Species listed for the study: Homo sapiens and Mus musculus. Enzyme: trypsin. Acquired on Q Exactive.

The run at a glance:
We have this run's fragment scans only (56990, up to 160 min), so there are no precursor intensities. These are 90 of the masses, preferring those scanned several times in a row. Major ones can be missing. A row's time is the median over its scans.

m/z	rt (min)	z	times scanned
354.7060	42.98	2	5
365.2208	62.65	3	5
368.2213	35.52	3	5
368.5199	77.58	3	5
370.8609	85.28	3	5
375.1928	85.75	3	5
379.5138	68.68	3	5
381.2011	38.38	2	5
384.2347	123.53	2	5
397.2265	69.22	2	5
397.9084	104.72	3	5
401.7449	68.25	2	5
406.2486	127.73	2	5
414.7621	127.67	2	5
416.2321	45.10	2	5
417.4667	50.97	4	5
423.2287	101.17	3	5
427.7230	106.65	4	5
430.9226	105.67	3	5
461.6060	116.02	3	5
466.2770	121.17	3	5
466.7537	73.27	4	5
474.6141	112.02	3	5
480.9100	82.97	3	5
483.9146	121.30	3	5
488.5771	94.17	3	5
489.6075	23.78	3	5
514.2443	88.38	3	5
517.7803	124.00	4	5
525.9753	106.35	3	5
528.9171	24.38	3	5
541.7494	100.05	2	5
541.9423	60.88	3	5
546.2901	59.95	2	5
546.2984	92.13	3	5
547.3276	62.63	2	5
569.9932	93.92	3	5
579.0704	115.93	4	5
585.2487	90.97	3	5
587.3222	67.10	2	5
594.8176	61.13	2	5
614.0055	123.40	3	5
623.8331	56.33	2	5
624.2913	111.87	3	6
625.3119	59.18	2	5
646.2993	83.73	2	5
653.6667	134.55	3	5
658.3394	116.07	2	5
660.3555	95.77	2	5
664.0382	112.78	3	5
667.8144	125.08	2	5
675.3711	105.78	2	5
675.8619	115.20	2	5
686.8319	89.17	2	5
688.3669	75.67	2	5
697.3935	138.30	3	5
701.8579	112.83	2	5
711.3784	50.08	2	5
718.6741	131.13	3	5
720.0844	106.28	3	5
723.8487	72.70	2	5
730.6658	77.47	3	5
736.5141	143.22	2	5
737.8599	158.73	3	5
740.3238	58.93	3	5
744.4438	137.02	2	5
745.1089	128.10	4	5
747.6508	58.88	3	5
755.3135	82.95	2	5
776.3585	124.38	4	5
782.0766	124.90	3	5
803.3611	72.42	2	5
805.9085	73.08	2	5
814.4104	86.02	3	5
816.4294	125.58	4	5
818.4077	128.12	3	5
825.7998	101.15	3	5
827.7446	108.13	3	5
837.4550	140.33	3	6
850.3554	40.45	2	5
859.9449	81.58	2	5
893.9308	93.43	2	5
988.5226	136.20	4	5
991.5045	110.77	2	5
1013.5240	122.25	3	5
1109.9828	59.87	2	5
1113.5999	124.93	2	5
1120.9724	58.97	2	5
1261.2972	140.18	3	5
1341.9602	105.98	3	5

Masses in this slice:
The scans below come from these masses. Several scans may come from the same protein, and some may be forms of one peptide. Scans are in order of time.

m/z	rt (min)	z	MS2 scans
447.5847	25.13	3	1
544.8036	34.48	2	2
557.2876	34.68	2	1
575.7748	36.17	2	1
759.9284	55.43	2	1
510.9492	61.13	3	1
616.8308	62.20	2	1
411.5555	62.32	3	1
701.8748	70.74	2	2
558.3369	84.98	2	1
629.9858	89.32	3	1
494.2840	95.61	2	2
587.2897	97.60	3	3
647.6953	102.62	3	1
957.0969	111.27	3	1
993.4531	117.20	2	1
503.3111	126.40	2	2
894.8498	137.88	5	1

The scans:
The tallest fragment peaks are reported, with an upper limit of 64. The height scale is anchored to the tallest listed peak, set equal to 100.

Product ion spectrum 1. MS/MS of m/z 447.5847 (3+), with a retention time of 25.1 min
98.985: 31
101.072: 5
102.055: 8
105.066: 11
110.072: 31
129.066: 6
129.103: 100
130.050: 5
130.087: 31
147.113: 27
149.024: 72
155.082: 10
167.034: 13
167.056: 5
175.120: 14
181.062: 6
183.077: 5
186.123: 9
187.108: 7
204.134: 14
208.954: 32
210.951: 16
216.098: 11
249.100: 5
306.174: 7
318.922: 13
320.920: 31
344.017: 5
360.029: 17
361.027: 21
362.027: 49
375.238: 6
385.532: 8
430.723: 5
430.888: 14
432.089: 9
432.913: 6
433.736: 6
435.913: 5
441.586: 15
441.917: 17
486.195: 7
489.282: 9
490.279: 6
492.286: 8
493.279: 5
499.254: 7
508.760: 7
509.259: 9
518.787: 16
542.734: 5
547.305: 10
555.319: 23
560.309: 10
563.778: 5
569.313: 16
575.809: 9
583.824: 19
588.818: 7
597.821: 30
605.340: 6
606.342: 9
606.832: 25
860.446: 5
Match: NSRPRPASLGTGK
Chance of being right: 0.99
Other possibilities: none found
Labelled peaks:
* 129.103 = y1-H2O+
* 130.087 = y1-NH3+
* 147.113 = y1+
* 186.123 = y2-H2O+
* 187.108 = y2-NH3+
* 204.134 = y2+
* 216.098 = int(GTG)
* 306.174 = b5++
* 433.736 = b8++
* 441.586 = prec-H2O+++
* 441.917 = prec-H2O+++ M+1
* 490.279 = b9++
* 492.286 = y10++
* 518.787 = b10++
* 560.309 = b11-H2O++
* 569.313 = b11++
* 588.818 = b12-H2O++
* 597.821 = b12++
* 605.340 = y12-NH3++

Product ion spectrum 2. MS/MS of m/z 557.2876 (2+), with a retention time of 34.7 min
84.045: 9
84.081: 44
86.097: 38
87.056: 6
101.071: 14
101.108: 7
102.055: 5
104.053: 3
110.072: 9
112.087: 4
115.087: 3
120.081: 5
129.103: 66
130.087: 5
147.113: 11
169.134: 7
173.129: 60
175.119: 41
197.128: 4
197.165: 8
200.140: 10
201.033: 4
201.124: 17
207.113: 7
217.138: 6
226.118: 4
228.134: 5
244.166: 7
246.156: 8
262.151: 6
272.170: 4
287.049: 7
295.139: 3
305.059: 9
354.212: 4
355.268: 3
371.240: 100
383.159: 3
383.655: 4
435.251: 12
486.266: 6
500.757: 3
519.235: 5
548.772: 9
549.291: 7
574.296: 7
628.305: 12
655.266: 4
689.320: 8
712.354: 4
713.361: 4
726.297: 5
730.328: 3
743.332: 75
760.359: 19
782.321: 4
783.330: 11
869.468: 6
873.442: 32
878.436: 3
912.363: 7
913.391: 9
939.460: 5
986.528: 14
Match: NIREDDPVR
Chance of being right: 0.99
Other possibilities: none found
Labelled peaks:
* 84.045 = E-H2O immonium
* 86.097 = L/I immonium
* 87.056 = a1+
* 102.055 = E immonium
* 112.087 = R-NH3 immonium
* 175.119 = y1+
* 200.140 = a2+
* 228.134 = b2+
* 354.212 = y3-NH3+
* 371.240 = y3+
* 486.266 = y4+
* 548.772 = prec-NH3++
* 628.305 = b5+
* 743.332 = b6+
* 939.460 = b8+

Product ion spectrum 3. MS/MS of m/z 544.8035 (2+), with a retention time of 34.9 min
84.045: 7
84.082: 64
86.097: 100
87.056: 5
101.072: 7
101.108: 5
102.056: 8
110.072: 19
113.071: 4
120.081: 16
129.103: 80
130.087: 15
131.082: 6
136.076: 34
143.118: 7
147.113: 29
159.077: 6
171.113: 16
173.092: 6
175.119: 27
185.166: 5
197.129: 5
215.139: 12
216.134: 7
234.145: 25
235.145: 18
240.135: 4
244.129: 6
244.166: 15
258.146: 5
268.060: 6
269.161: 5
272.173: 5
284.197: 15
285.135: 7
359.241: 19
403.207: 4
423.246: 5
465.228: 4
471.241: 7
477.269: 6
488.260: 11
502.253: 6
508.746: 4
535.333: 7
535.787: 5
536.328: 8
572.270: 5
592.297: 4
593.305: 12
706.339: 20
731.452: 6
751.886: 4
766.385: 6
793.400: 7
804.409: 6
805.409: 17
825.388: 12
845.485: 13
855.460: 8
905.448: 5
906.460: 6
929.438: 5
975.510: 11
Match: LGLVNDKDSK
Chance of being right: 0.99
Other possibilities: none found
Labelled peaks:
* 84.082 = K-NH3 immonium
* 86.097 = L/I immonium
* 87.056 = N immonium
* 101.108 = K immonium
* 129.103 = y1-H2O+
* 130.087 = y1-NH3+
* 143.118 = a2+
* 147.113 = y1+
* 171.113 = b2+
* 216.134 = y2-H2O+
* 234.145 = y2+
* 284.197 = b3+
* 403.207 = y7++
* 477.269 = y4+
* 488.260 = y9++
* 592.297 = y5+
* 706.339 = y6+
* 805.409 = y7+
* 855.460 = b8+
* 975.510 = y9+

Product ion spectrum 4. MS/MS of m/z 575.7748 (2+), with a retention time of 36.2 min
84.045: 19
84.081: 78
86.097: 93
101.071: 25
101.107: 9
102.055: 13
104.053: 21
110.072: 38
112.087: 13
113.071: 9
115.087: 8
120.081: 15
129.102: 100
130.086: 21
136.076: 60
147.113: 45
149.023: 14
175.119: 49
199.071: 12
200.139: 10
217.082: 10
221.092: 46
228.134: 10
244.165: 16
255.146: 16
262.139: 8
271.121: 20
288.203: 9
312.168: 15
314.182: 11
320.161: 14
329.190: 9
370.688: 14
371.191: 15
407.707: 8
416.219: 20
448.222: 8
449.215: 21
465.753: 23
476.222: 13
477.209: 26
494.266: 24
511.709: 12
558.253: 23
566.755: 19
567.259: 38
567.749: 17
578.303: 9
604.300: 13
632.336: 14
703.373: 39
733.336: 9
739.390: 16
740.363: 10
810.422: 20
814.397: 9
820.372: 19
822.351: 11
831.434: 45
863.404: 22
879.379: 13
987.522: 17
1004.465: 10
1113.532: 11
Match: MRGNDTFGPR
Chance of being right: 0.90
Other possibilities: none found
Labelled peaks:
* 104.053 = M immonium
* 112.087 = R-NH3 immonium
* 120.081 = F immonium
* 175.119 = y1+
* 255.146 = y2-NH3+
* 271.121 = b2-NH3+
* 312.168 = y3-NH3+
* 329.190 = y3+
* 567.259 = prec-NH3++
* 822.351 = b7+
* 863.404 = y8+
* 879.379 = b8+
Probably mixed in: YGVQADRVDK (2+, m/z 575.80): y1+ 147.113, b2+ 221.092, y2+ 262.139, b3+ 320.161, b4+ 448.222, y5+ 632.336, y6+ 703.373, y7+ 831.434, y9+ 987.522

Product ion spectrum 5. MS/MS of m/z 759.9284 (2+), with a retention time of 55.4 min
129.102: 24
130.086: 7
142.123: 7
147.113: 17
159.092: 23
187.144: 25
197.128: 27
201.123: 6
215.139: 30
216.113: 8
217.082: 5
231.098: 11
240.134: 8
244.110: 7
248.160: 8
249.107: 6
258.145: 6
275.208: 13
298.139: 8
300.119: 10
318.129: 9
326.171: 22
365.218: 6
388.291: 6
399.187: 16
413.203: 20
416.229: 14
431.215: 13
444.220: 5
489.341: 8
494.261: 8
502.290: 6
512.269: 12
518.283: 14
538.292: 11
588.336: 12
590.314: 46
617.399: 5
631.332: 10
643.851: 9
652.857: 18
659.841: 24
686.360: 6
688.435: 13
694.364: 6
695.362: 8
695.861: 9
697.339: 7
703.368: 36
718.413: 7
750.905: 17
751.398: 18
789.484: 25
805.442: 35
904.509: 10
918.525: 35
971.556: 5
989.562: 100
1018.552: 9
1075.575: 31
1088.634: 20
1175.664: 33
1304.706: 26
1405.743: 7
Match: ITESVAETAQTIKK
Chance of being right: 0.90
Other possibilities: none found
Labelled peaks:
* 129.102 = y1-H2O+
* 130.086 = y1-NH3+
* 147.113 = y1+
* 187.144 = a2+
* 197.128 = b2-H2O+
* 215.139 = b2+
* 217.082 = int(ES)
* 231.098 = int(TE)
* 275.208 = y2+
* 300.119 = int(TES-H2O)
* 318.129 = int(TES)
* 326.171 = b3-H2O+
* 388.291 = y3+
* 413.203 = b4-H2O+
* 431.215 = b4+
* 489.341 = y4+
* 512.269 = b5-H2O+
* 588.336 = y11++
* 617.399 = y5+
* 643.851 = y12-H2O++
* 652.857 = y12++
* 688.435 = y6+
* 789.484 = y7+
* 918.525 = y8+
* 971.556 = y9-H2O+
* 989.562 = y9+
* 1088.634 = y10+
* 1175.664 = y11+
* 1304.706 = y12+
* 1405.743 = y13+
Probably mixed in: LSGWGNVSKPSGTTK (2+, m/z 759.90): b2+ 201.123, y2+ 248.160, b3+ 258.145, y6+ 590.314, y7+ 718.413, y8+ 805.442, y9+ 904.509, y10+ 1018.552, y11+ 1075.575

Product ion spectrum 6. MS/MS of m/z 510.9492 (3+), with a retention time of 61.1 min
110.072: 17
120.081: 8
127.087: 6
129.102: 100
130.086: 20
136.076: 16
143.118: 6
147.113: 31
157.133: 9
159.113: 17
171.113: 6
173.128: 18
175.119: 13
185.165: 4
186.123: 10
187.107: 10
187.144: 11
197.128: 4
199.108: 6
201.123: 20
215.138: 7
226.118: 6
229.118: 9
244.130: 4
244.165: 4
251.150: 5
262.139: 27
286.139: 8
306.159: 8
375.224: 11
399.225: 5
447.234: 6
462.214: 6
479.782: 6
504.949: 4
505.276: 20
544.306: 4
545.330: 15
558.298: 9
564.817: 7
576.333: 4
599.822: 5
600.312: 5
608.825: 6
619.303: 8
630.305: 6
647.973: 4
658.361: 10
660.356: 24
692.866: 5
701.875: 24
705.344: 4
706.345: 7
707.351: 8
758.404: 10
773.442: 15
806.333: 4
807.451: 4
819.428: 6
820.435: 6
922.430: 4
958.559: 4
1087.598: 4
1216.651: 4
Match: KSVEEGKIDGIIDK
Chance of being right: 0.99
Other possibilities: none found
Labelled peaks:
* 129.102 = y1-H2O+
* 130.086 = y1-NH3+
* 147.113 = y1+
* 199.108 = b2-NH3+
* 244.130 = y2-H2O+
* 262.139 = y2+
* 286.139 = int(IDG)
* 375.224 = y3+
* 399.225 = int(IDGI)
* 479.782 = y9++
* 504.949 = prec-H2O+++
* 505.276 = prec-NH3+++
* 544.306 = y10++
* 545.330 = y5+
* 599.822 = y11-H2O++
* 600.312 = y11-NH3++
* 608.825 = y11++
* 630.305 = b6+
* 658.361 = y12++
* 660.356 = y6+
* 692.866 = b13++
* 701.875 = y13++
* 758.404 = b7+
* 773.442 = y7+
* 958.559 = y9+
* 1087.598 = y10+
* 1216.651 = y11+

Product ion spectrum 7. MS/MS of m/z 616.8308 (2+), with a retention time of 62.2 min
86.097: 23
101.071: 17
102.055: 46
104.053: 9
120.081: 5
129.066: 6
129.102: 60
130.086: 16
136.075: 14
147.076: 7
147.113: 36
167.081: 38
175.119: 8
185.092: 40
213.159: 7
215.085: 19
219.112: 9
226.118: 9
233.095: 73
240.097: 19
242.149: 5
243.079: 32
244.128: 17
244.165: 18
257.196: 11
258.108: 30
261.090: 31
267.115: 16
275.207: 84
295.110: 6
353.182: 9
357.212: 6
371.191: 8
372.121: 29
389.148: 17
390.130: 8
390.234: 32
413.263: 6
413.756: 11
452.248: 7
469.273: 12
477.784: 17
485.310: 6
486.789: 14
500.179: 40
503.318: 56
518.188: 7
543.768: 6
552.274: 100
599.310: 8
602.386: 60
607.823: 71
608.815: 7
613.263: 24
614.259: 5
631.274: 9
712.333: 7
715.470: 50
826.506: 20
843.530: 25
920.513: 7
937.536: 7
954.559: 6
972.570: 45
Match: EMEQLVLDKK
Chance of being right: 0.99
Other possibilities: none found
Labelled peaks:
* 86.097 = L/I immonium
* 101.071 = Q immonium
* 102.055 = a1+
* 104.053 = M immonium
* 129.102 = y1-H2O+
* 130.086 = y1-NH3+
* 147.113 = y1+
* 213.159 = int(LV)
* 233.095 = a2+
* 240.097 = int(EQ-H2O)
* 242.149 = int(QL)
* 243.079 = b2-H2O+
* 244.128 = int(DK)
* 257.196 = y2-H2O+
* 258.108 = int(EQ)
* 261.090 = b2+
* 275.207 = y2+
* 353.182 = int(EQL-H2O)
* 357.212 = int(LDK)
* 371.191 = int(EQL)
* 372.121 = b3-H2O+
* 389.148 = int(MEQ)
* 390.130 = b3+
* 390.234 = y3+
* 413.263 = y7-H2O++
* 413.756 = y7-NH3++
* 477.784 = y8-H2O++
* 485.310 = y4-H2O+
* 486.789 = y8++
* 500.179 = b4-H2O+
* 503.318 = y4+
* 518.188 = b4+
* 602.386 = y5+
* 607.823 = prec-H2O++
* 613.263 = b5-H2O+
* 631.274 = b5+
* 712.333 = b6-H2O+
* 715.470 = y6+
* 826.506 = y7-NH3+
* 843.530 = y7+
* 954.559 = y8-H2O+
* 972.570 = y8+

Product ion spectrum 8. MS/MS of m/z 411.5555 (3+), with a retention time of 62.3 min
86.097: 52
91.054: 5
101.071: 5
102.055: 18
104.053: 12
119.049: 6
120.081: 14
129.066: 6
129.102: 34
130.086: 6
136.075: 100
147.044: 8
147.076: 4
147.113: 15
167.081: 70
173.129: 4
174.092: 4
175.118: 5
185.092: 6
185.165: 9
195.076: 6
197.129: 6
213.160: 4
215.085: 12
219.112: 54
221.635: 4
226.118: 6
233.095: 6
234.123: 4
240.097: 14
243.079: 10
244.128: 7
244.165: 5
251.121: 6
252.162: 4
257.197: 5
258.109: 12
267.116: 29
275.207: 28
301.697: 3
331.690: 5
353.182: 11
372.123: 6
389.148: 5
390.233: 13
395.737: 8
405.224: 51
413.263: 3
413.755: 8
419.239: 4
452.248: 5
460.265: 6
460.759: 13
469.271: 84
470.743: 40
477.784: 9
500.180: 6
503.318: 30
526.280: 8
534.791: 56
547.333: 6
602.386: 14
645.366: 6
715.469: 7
Same neutral mass as scan 7, in a different charge state and at about the same time. Shared peaks include scan 7's y1+, y2+, y3+, y4+, y5+ and y6+.
Match: EMEQLVLDKK
Chance of being right: 0.99
Other possibilities: none found
Labelled peaks:
* 86.097 = L/I immonium
* 101.071 = Q immonium
* 102.055 = a1+
* 104.053 = M immonium
* 129.102 = y1-H2O+
* 130.086 = y1-NH3+
* 147.113 = y1+
* 233.095 = a2+
* 243.079 = b2-H2O+
* 252.162 = y4++
* 257.197 = y2-H2O+
* 275.207 = y2+
* 301.697 = y5++
* 372.123 = b3-H2O+
* 389.148 = int(MEQ)
* 390.233 = y3+
* 413.263 = y7-H2O++
* 413.755 = y7-NH3++
* 477.784 = y8-H2O++
* 500.180 = b4-H2O+
* 503.318 = y4+
* 602.386 = y5+
* 715.469 = y6+

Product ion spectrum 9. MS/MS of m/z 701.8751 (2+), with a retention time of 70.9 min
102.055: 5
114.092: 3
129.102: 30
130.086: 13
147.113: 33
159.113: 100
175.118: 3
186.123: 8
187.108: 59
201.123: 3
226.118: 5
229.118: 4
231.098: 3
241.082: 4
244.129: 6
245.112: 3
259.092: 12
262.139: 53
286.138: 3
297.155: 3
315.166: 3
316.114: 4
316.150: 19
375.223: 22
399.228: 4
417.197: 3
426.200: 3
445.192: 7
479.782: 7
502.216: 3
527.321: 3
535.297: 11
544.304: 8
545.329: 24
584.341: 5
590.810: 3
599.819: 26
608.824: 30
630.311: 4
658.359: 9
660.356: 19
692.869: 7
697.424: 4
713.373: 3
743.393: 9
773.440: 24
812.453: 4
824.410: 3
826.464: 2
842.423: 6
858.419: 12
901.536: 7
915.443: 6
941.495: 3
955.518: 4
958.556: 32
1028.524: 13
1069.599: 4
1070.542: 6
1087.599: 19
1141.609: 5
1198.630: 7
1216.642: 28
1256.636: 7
Relative to scan 6, this peptide measures about 128.09 Da lighter. Recurring here: scan 6's y7+, y9+, y9++, y10+, y10++, y11+, y11++ and y12++. Moved by the same mass: that scan's b6+ to 502.216 (b5+ here), b7+ to 630.311 (b6+ here).
Match: SVEEGKIDGIIDK
Chance of being right: 0.99
Other possibilities: none found
Labelled peaks:
* 102.055 = E immonium
* 129.102 = y1-H2O+
* 130.086 = y1-NH3+
* 147.113 = y1+
* 159.113 = a2+
* 186.123 = int(GK)
* 187.108 = b2+
* 201.123 = int(VE-CO)
* 229.118 = int(VE)
* 231.098 = int(EE-CO)
* 241.082 = int(EE-H2O)
* 244.129 = y2-H2O+
* 245.112 = y2-NH3+
* 259.092 = int(EE)
* 262.139 = y2+
* 286.138 = int(IDG)
* 297.155 = int(EGK-H2O)
* 315.166 = int(EGK)
* 316.114 = int(EEG)
* 316.150 = b3+
* 375.223 = y3+
* 417.197 = a4+
* 445.192 = b4+
* 479.782 = y9++
* 502.216 = b5+
* 527.321 = y5-H2O+
* 535.297 = y10-H2O++
* 544.304 = y10++
* 545.329 = y5+
* 599.819 = y11-H2O++
* 608.824 = y11++
* 630.311 = b6+
* 658.359 = y12++
* 660.356 = y6+
* 692.869 = prec-H2O++
* 743.393 = b7+
* 773.440 = y7+
* 858.419 = b8+
* 901.536 = y8+
* 915.443 = b9+
* 958.556 = y9+
* 1028.524 = b10+
* 1087.599 = y10+
* 1141.609 = b11+
* 1198.630 = y11-H2O+
* 1216.642 = y11+
* 1256.636 = b12+

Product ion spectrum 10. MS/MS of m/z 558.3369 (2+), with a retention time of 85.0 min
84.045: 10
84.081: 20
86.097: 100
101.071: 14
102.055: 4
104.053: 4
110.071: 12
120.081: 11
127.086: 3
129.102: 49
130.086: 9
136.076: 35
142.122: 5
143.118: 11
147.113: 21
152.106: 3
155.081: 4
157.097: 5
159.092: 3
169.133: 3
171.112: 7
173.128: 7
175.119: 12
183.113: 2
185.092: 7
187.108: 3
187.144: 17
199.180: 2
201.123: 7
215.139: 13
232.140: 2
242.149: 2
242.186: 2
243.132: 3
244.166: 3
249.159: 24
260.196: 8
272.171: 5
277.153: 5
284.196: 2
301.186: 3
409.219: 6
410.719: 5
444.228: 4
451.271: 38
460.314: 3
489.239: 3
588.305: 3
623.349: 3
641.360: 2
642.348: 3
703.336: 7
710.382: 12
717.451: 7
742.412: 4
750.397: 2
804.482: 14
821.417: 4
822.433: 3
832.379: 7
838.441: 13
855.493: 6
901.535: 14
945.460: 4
Match: LTPSGSISLIK
Chance of being right: 0.99
Other possibilities: none found
Labelled peaks:
* 84.081 = K-NH3 immonium
* 86.097 = L/I immonium
* 129.102 = y1-H2O+
* 130.086 = y1-NH3+
* 147.113 = y1+
* 187.144 = a2+
* 215.139 = b2+
* 242.186 = y2-H2O+
* 260.196 = y2+
* 284.196 = a3+
* 451.271 = y9++
* 460.314 = y4+
* 717.451 = y7+
* 804.482 = y8+
* 901.535 = y9+

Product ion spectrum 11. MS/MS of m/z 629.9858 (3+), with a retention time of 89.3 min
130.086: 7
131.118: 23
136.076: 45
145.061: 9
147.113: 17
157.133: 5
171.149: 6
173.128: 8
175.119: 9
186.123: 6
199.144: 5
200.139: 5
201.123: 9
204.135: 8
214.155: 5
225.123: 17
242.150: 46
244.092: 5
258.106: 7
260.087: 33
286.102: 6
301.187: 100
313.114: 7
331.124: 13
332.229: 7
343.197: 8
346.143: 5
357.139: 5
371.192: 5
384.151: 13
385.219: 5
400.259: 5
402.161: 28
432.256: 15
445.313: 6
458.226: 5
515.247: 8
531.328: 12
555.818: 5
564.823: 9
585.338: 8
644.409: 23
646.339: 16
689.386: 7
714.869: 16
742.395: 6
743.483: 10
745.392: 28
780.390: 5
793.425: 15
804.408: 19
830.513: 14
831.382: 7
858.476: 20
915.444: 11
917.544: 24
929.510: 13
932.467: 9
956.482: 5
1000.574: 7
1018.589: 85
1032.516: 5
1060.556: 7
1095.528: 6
Match: KFLQEFYQDDELGKK
Chance of being right: 0.99
Other possibilities: none found
Labelled peaks:
* 130.086 = y1-NH3+
* 136.076 = Y immonium
* 147.113 = y1+
* 186.123 = b3-H2O++
* 332.229 = y3+
* 445.313 = y4+
* 458.226 = y8-NH3++
* 689.386 = y6+
* 793.425 = b6+
* 804.408 = y7+
* 915.444 = y8-NH3+
* 932.467 = y8+
* 956.482 = b7+
* 1095.528 = y9+

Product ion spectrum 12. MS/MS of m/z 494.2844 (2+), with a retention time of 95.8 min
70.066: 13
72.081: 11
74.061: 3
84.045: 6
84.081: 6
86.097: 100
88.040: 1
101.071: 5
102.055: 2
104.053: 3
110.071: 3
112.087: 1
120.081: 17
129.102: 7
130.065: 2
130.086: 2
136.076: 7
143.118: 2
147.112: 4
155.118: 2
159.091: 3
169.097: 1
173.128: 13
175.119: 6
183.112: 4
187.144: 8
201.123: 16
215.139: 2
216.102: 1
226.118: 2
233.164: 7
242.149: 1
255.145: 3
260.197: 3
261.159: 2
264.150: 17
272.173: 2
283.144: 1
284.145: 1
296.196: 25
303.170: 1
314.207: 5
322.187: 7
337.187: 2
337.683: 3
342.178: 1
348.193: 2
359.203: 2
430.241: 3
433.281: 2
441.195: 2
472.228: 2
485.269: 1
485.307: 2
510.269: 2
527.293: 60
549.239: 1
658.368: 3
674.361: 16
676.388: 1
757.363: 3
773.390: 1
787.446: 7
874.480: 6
Match: LSLFPASPR
Chance of being right: 0.99
Other possibilities: none found
Labelled peaks:
* 70.066 = P immonium
* 86.097 = L/I immonium
* 112.087 = R-NH3 immonium
* 120.081 = F immonium
* 169.097 = int(PA)
* 173.128 = a2+
* 175.119 = y1+
* 183.112 = b2-H2O+
* 201.123 = b2+
* 233.164 = int(LF-CO)
* 255.145 = y2-NH3+
* 261.159 = int(LF)
* 264.150 = y5++
* 272.173 = y2+
* 296.196 = b3-H2O+
* 314.207 = b3+
* 337.683 = y6++
* 342.178 = y3-NH3+
* 348.193 = int(SLF)
* 359.203 = y3+
* 430.241 = y4+
* 510.269 = y5-NH3+
* 527.293 = y5+
* 674.361 = y6+
* 787.446 = y7+
* 874.480 = y8+

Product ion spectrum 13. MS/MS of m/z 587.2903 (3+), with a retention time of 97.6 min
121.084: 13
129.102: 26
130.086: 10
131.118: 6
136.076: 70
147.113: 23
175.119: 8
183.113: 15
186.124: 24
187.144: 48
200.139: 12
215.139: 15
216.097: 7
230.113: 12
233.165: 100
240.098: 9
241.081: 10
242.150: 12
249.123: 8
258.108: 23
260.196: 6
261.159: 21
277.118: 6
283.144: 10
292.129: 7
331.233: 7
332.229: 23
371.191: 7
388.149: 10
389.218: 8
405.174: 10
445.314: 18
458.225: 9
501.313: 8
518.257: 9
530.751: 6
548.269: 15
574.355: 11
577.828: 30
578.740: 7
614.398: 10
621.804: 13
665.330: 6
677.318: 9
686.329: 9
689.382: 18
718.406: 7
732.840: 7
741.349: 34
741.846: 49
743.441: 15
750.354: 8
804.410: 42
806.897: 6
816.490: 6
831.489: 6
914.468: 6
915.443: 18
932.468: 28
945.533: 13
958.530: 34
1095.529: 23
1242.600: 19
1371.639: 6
Relative to scan 11, the neutral mass is about 128.09 Da lighter. Recurring here: that scan's y1+, y3+, y4+, y6+, y7+, y8+ and y9+. Moved by the same mass: scan 11's b6+ to 665.330 (b5+ here).
Match: FLQEFYQDDELGKK
Chance of being right: 0.99
Other possibilities: none found
Labelled peaks:
* 129.102 = y1-H2O+
* 130.086 = y1-NH3+
* 136.076 = Y immonium
* 147.113 = y1+
* 186.124 = int(GK)
* 230.113 = int(QE-CO)
* 233.165 = a2+
* 240.098 = int(QE-H2O)
* 242.150 = int(LQ)
* 249.123 = int(EF-CO)
* 258.108 = int(QE)
* 261.159 = b2+
* 277.118 = int(EF)
* 292.129 = int(YQ)
* 332.229 = y3+
* 371.191 = int(LQE)
* 389.218 = b3+
* 405.174 = int(QEF)
* 445.314 = y4+
* 458.225 = y8-NH3++
* 518.257 = b4+
* 548.269 = y9++
* 574.355 = y5+
* 621.804 = y10++
* 665.330 = b5+
* 677.318 = y11-H2O++
* 686.329 = y11++
* 689.382 = y6+
* 741.349 = y12-H2O++
* 741.846 = y12-NH3++
* 750.354 = y12++
* 804.410 = y7+
* 806.897 = y13++
* 915.443 = y8-NH3+
* 932.468 = y8+
* 1095.529 = y9+
* 1242.600 = y10+
* 1371.639 = y11+

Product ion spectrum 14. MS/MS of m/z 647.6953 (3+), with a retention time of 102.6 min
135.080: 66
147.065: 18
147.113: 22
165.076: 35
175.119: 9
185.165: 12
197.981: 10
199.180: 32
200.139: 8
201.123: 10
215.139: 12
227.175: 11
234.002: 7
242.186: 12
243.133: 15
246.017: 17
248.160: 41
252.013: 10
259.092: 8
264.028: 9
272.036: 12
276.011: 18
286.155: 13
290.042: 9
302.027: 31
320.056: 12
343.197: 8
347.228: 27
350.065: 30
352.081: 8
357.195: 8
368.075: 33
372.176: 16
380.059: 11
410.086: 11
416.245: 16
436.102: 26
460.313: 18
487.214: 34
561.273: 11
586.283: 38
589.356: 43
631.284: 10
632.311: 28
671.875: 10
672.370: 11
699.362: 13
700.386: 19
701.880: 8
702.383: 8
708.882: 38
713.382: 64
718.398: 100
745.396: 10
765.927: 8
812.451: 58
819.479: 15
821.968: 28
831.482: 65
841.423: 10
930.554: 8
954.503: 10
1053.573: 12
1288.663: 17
Match: none found

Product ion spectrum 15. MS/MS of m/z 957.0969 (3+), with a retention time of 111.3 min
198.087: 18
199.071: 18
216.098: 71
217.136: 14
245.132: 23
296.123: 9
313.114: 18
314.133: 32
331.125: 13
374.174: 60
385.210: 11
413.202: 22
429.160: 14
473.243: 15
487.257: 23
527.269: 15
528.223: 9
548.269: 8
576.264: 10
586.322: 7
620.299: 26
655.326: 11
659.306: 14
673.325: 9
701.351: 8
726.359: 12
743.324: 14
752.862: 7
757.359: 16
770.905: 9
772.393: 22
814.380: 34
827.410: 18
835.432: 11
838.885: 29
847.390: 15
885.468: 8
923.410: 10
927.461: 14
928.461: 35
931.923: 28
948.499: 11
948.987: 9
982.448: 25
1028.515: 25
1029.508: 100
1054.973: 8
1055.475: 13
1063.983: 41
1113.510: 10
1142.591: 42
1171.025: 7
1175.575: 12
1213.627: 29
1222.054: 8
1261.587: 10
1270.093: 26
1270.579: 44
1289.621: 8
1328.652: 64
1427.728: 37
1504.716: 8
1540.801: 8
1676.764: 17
Match: NTDPTDVYTWGDNTNFTLGHGSQNSK
Chance of being right: 0.99
Other possibilities: none found
Labelled peaks:
* 198.087 = b2-H2O+
* 199.071 = b2-NH3+
* 216.098 = b2+
* 296.123 = int(TDP-H2O)
* 313.114 = b3-H2O+
* 314.133 = int(TDP)
* 331.125 = b3+
* 413.202 = int(PTDV)
* 429.160 = int(DPTD)
* 576.264 = int(PTDVY)
* 620.299 = y6+
* 743.324 = b7+
* 752.862 = y14++
* 757.359 = y7+
* 814.380 = y8+
* 838.885 = y16++
* 923.410 = y17-NH3++
* 927.461 = y9+
* 931.923 = y17++
* 982.448 = y18++
* 1028.515 = y10+
* 1054.973 = y19-H2O++
* 1055.475 = y19-NH3++
* 1063.983 = y19++
* 1113.510 = y20++
* 1171.025 = y21++
* 1175.575 = y11+
* 1289.621 = y12+
* 1504.716 = y14+
* 1676.764 = y16+
Probably mixed in: IMEIVDAITTTAQSHQR (2+, m/z 957.49): b2+ 245.132, b3+ 374.174, b4+ 487.257, y4+ 527.269, b5+ 586.322, y5+ 655.326, b6+ 701.351, y6+ 726.359, b7+ 772.393, y7+ 827.410, y8+ 928.461, y9+ 1029.508, y10+ 1142.591, y11+ 1213.627, y12+ 1328.652, y13+ 1427.728, y14+ 1540.801

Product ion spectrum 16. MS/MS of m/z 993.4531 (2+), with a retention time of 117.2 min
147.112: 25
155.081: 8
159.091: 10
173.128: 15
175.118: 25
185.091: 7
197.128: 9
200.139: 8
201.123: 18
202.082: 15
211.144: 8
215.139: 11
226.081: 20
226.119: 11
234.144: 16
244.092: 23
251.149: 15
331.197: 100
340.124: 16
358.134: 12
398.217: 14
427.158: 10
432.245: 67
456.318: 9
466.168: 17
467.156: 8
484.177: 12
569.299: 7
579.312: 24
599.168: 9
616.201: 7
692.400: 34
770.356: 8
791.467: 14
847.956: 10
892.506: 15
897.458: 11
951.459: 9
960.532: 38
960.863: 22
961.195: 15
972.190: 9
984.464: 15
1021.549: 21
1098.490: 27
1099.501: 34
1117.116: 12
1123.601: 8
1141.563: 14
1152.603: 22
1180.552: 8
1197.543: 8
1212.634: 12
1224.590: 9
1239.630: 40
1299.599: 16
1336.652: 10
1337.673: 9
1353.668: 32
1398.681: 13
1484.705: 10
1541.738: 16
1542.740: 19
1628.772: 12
Match: ENNSGMNSMETVLFTPSK
Chance of being right: 0.99
Other possibilities: none found
Labelled peaks:
* 147.112 = y1+
* 173.128 = int(TV-CO)
* 185.091 = int(PS)
* 201.123 = int(TV)
* 202.082 = int(NS)
* 226.081 = b2-H2O+
* 234.144 = y2+
* 244.092 = b2+
* 331.197 = y3+
* 340.124 = b3-H2O+
* 358.134 = b3+
* 427.158 = b4-H2O+
* 432.245 = y4+
* 484.177 = b5-H2O+
* 579.312 = y5+
* 616.201 = b6-NH3+
* 692.400 = y6+
* 791.467 = y7+
* 892.506 = y8+
* 1021.549 = y9+
* 1152.603 = y10+
* 1239.630 = y11+
* 1336.652 = y12-NH3+
* 1353.668 = y12+
* 1484.705 = y13+
* 1541.738 = y14+
* 1542.740 = y14+ M+1
* 1628.772 = y15+

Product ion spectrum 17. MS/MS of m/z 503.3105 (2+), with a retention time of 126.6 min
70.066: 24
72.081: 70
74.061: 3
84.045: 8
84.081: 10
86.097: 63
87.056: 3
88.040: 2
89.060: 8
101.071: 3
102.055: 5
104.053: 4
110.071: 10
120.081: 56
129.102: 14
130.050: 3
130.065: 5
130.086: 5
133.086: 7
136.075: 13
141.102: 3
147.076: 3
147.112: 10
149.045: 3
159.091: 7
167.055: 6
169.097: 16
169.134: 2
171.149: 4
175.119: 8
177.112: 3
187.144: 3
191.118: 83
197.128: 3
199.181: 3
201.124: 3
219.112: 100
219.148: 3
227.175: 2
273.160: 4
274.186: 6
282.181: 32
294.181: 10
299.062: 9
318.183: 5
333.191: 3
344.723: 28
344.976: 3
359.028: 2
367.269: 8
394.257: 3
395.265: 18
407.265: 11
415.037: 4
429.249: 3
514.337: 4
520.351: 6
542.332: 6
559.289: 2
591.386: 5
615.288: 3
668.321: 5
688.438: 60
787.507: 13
Match: AFVPAILFK
Chance of being right: 0.99
Other possibilities: none found
Labelled peaks:
* 70.066 = P immonium
* 72.081 = V immonium
* 84.081 = K-NH3 immonium
* 86.097 = L/I immonium
* 120.081 = F immonium
* 129.102 = y1-H2O+
* 130.086 = y1-NH3+
* 141.102 = int(PA-CO)
* 147.112 = y1+
* 169.097 = int(PA)
* 169.134 = int(VP-CO)
* 191.118 = a2+
* 197.128 = int(VP)
* 199.181 = int(IL-CO)
* 219.112 = b2+
* 227.175 = int(IL)
* 282.181 = int(PAI)
* 294.181 = y2+
* 318.183 = b3+
* 344.723 = y6++
* 394.257 = y7++
* 395.265 = int(PAIL)
* 407.265 = y3+
* 520.351 = y4+
* 542.332 = int(PAILF)
* 591.386 = y5+
* 688.438 = y6+
* 787.507 = y7+

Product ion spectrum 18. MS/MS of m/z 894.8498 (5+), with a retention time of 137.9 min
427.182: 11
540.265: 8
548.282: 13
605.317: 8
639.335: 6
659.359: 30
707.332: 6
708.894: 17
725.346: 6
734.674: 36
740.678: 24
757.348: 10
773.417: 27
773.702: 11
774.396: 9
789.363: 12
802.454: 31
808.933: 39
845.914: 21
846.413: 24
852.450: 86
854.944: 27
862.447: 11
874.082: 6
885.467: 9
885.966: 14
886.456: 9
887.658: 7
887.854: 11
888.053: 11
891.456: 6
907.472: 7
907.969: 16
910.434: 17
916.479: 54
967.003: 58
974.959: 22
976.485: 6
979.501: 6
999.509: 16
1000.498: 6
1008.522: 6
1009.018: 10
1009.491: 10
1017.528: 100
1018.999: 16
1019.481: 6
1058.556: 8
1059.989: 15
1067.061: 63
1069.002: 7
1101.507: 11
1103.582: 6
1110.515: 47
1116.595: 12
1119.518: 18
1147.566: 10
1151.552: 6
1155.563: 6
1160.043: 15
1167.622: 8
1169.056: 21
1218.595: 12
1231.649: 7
Match: unassigned

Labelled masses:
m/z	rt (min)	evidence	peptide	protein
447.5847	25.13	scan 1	NSRPRPASLGTGK	SARG
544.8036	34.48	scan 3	LGLVNDKDSK	UPF2
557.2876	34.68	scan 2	NIREDDPVR	IBTK
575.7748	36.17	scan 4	MRGNDTFGPR	AKAP8L
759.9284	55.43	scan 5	ITESVAETAQTIKK	SYAP1
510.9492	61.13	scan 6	KSVEEGKIDGIIDK	SYAP1
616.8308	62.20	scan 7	EMEQLVLDKK	SYAP1
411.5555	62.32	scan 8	EMEQLVLDKK	SYAP1
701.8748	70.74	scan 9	SVEEGKIDGIIDK	SYAP1
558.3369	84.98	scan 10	LTPSGSISLIK	PPIP5K2
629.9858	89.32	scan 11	KFLQEFYQDDELGKK	MCM7
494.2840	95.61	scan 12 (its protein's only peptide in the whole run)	LSLFPASPR	PHLDA2 (rests on one peptide)
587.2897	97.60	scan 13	FLQEFYQDDELGKK	MCM7
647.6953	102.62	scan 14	unassigned	-
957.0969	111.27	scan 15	NTDPTDVYTWGDNTNFTLGHGSQNSK	IBTK
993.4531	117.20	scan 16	ENNSGMNSMETVLFTPSK	IBTK
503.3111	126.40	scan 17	AFVPAILFK	UPF2
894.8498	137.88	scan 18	unassigned	-

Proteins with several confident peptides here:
- Scans 2, 15 and 16: 3 peptides of Inhibitor of Bruton tyrosine kinase (IBTK, Q9P2D0). These scans cover residues 138-163, 710-718 and 1167-1184 of its 1353 residues.
- Scans 3 and 17: 2 peptides of Regulator of nonsense transcripts 2 (UPF2, Q9HAU5). These scans cover residues 476-484 and 1011-1020 of its 1272 residues.
- Scans 5, 6, 7, 8 and 9: 4 peptides of Synapse-associated protein 1 (SYAP1, Q96A49). These scans cover residues 72-98 and 293-302 of its 352 residues.
- Scans 11 and 13: 2 peptides of DNA replication licensing factor MCM7 (MCM7, P33993). These scans cover residues 15-29 of its 719 residues.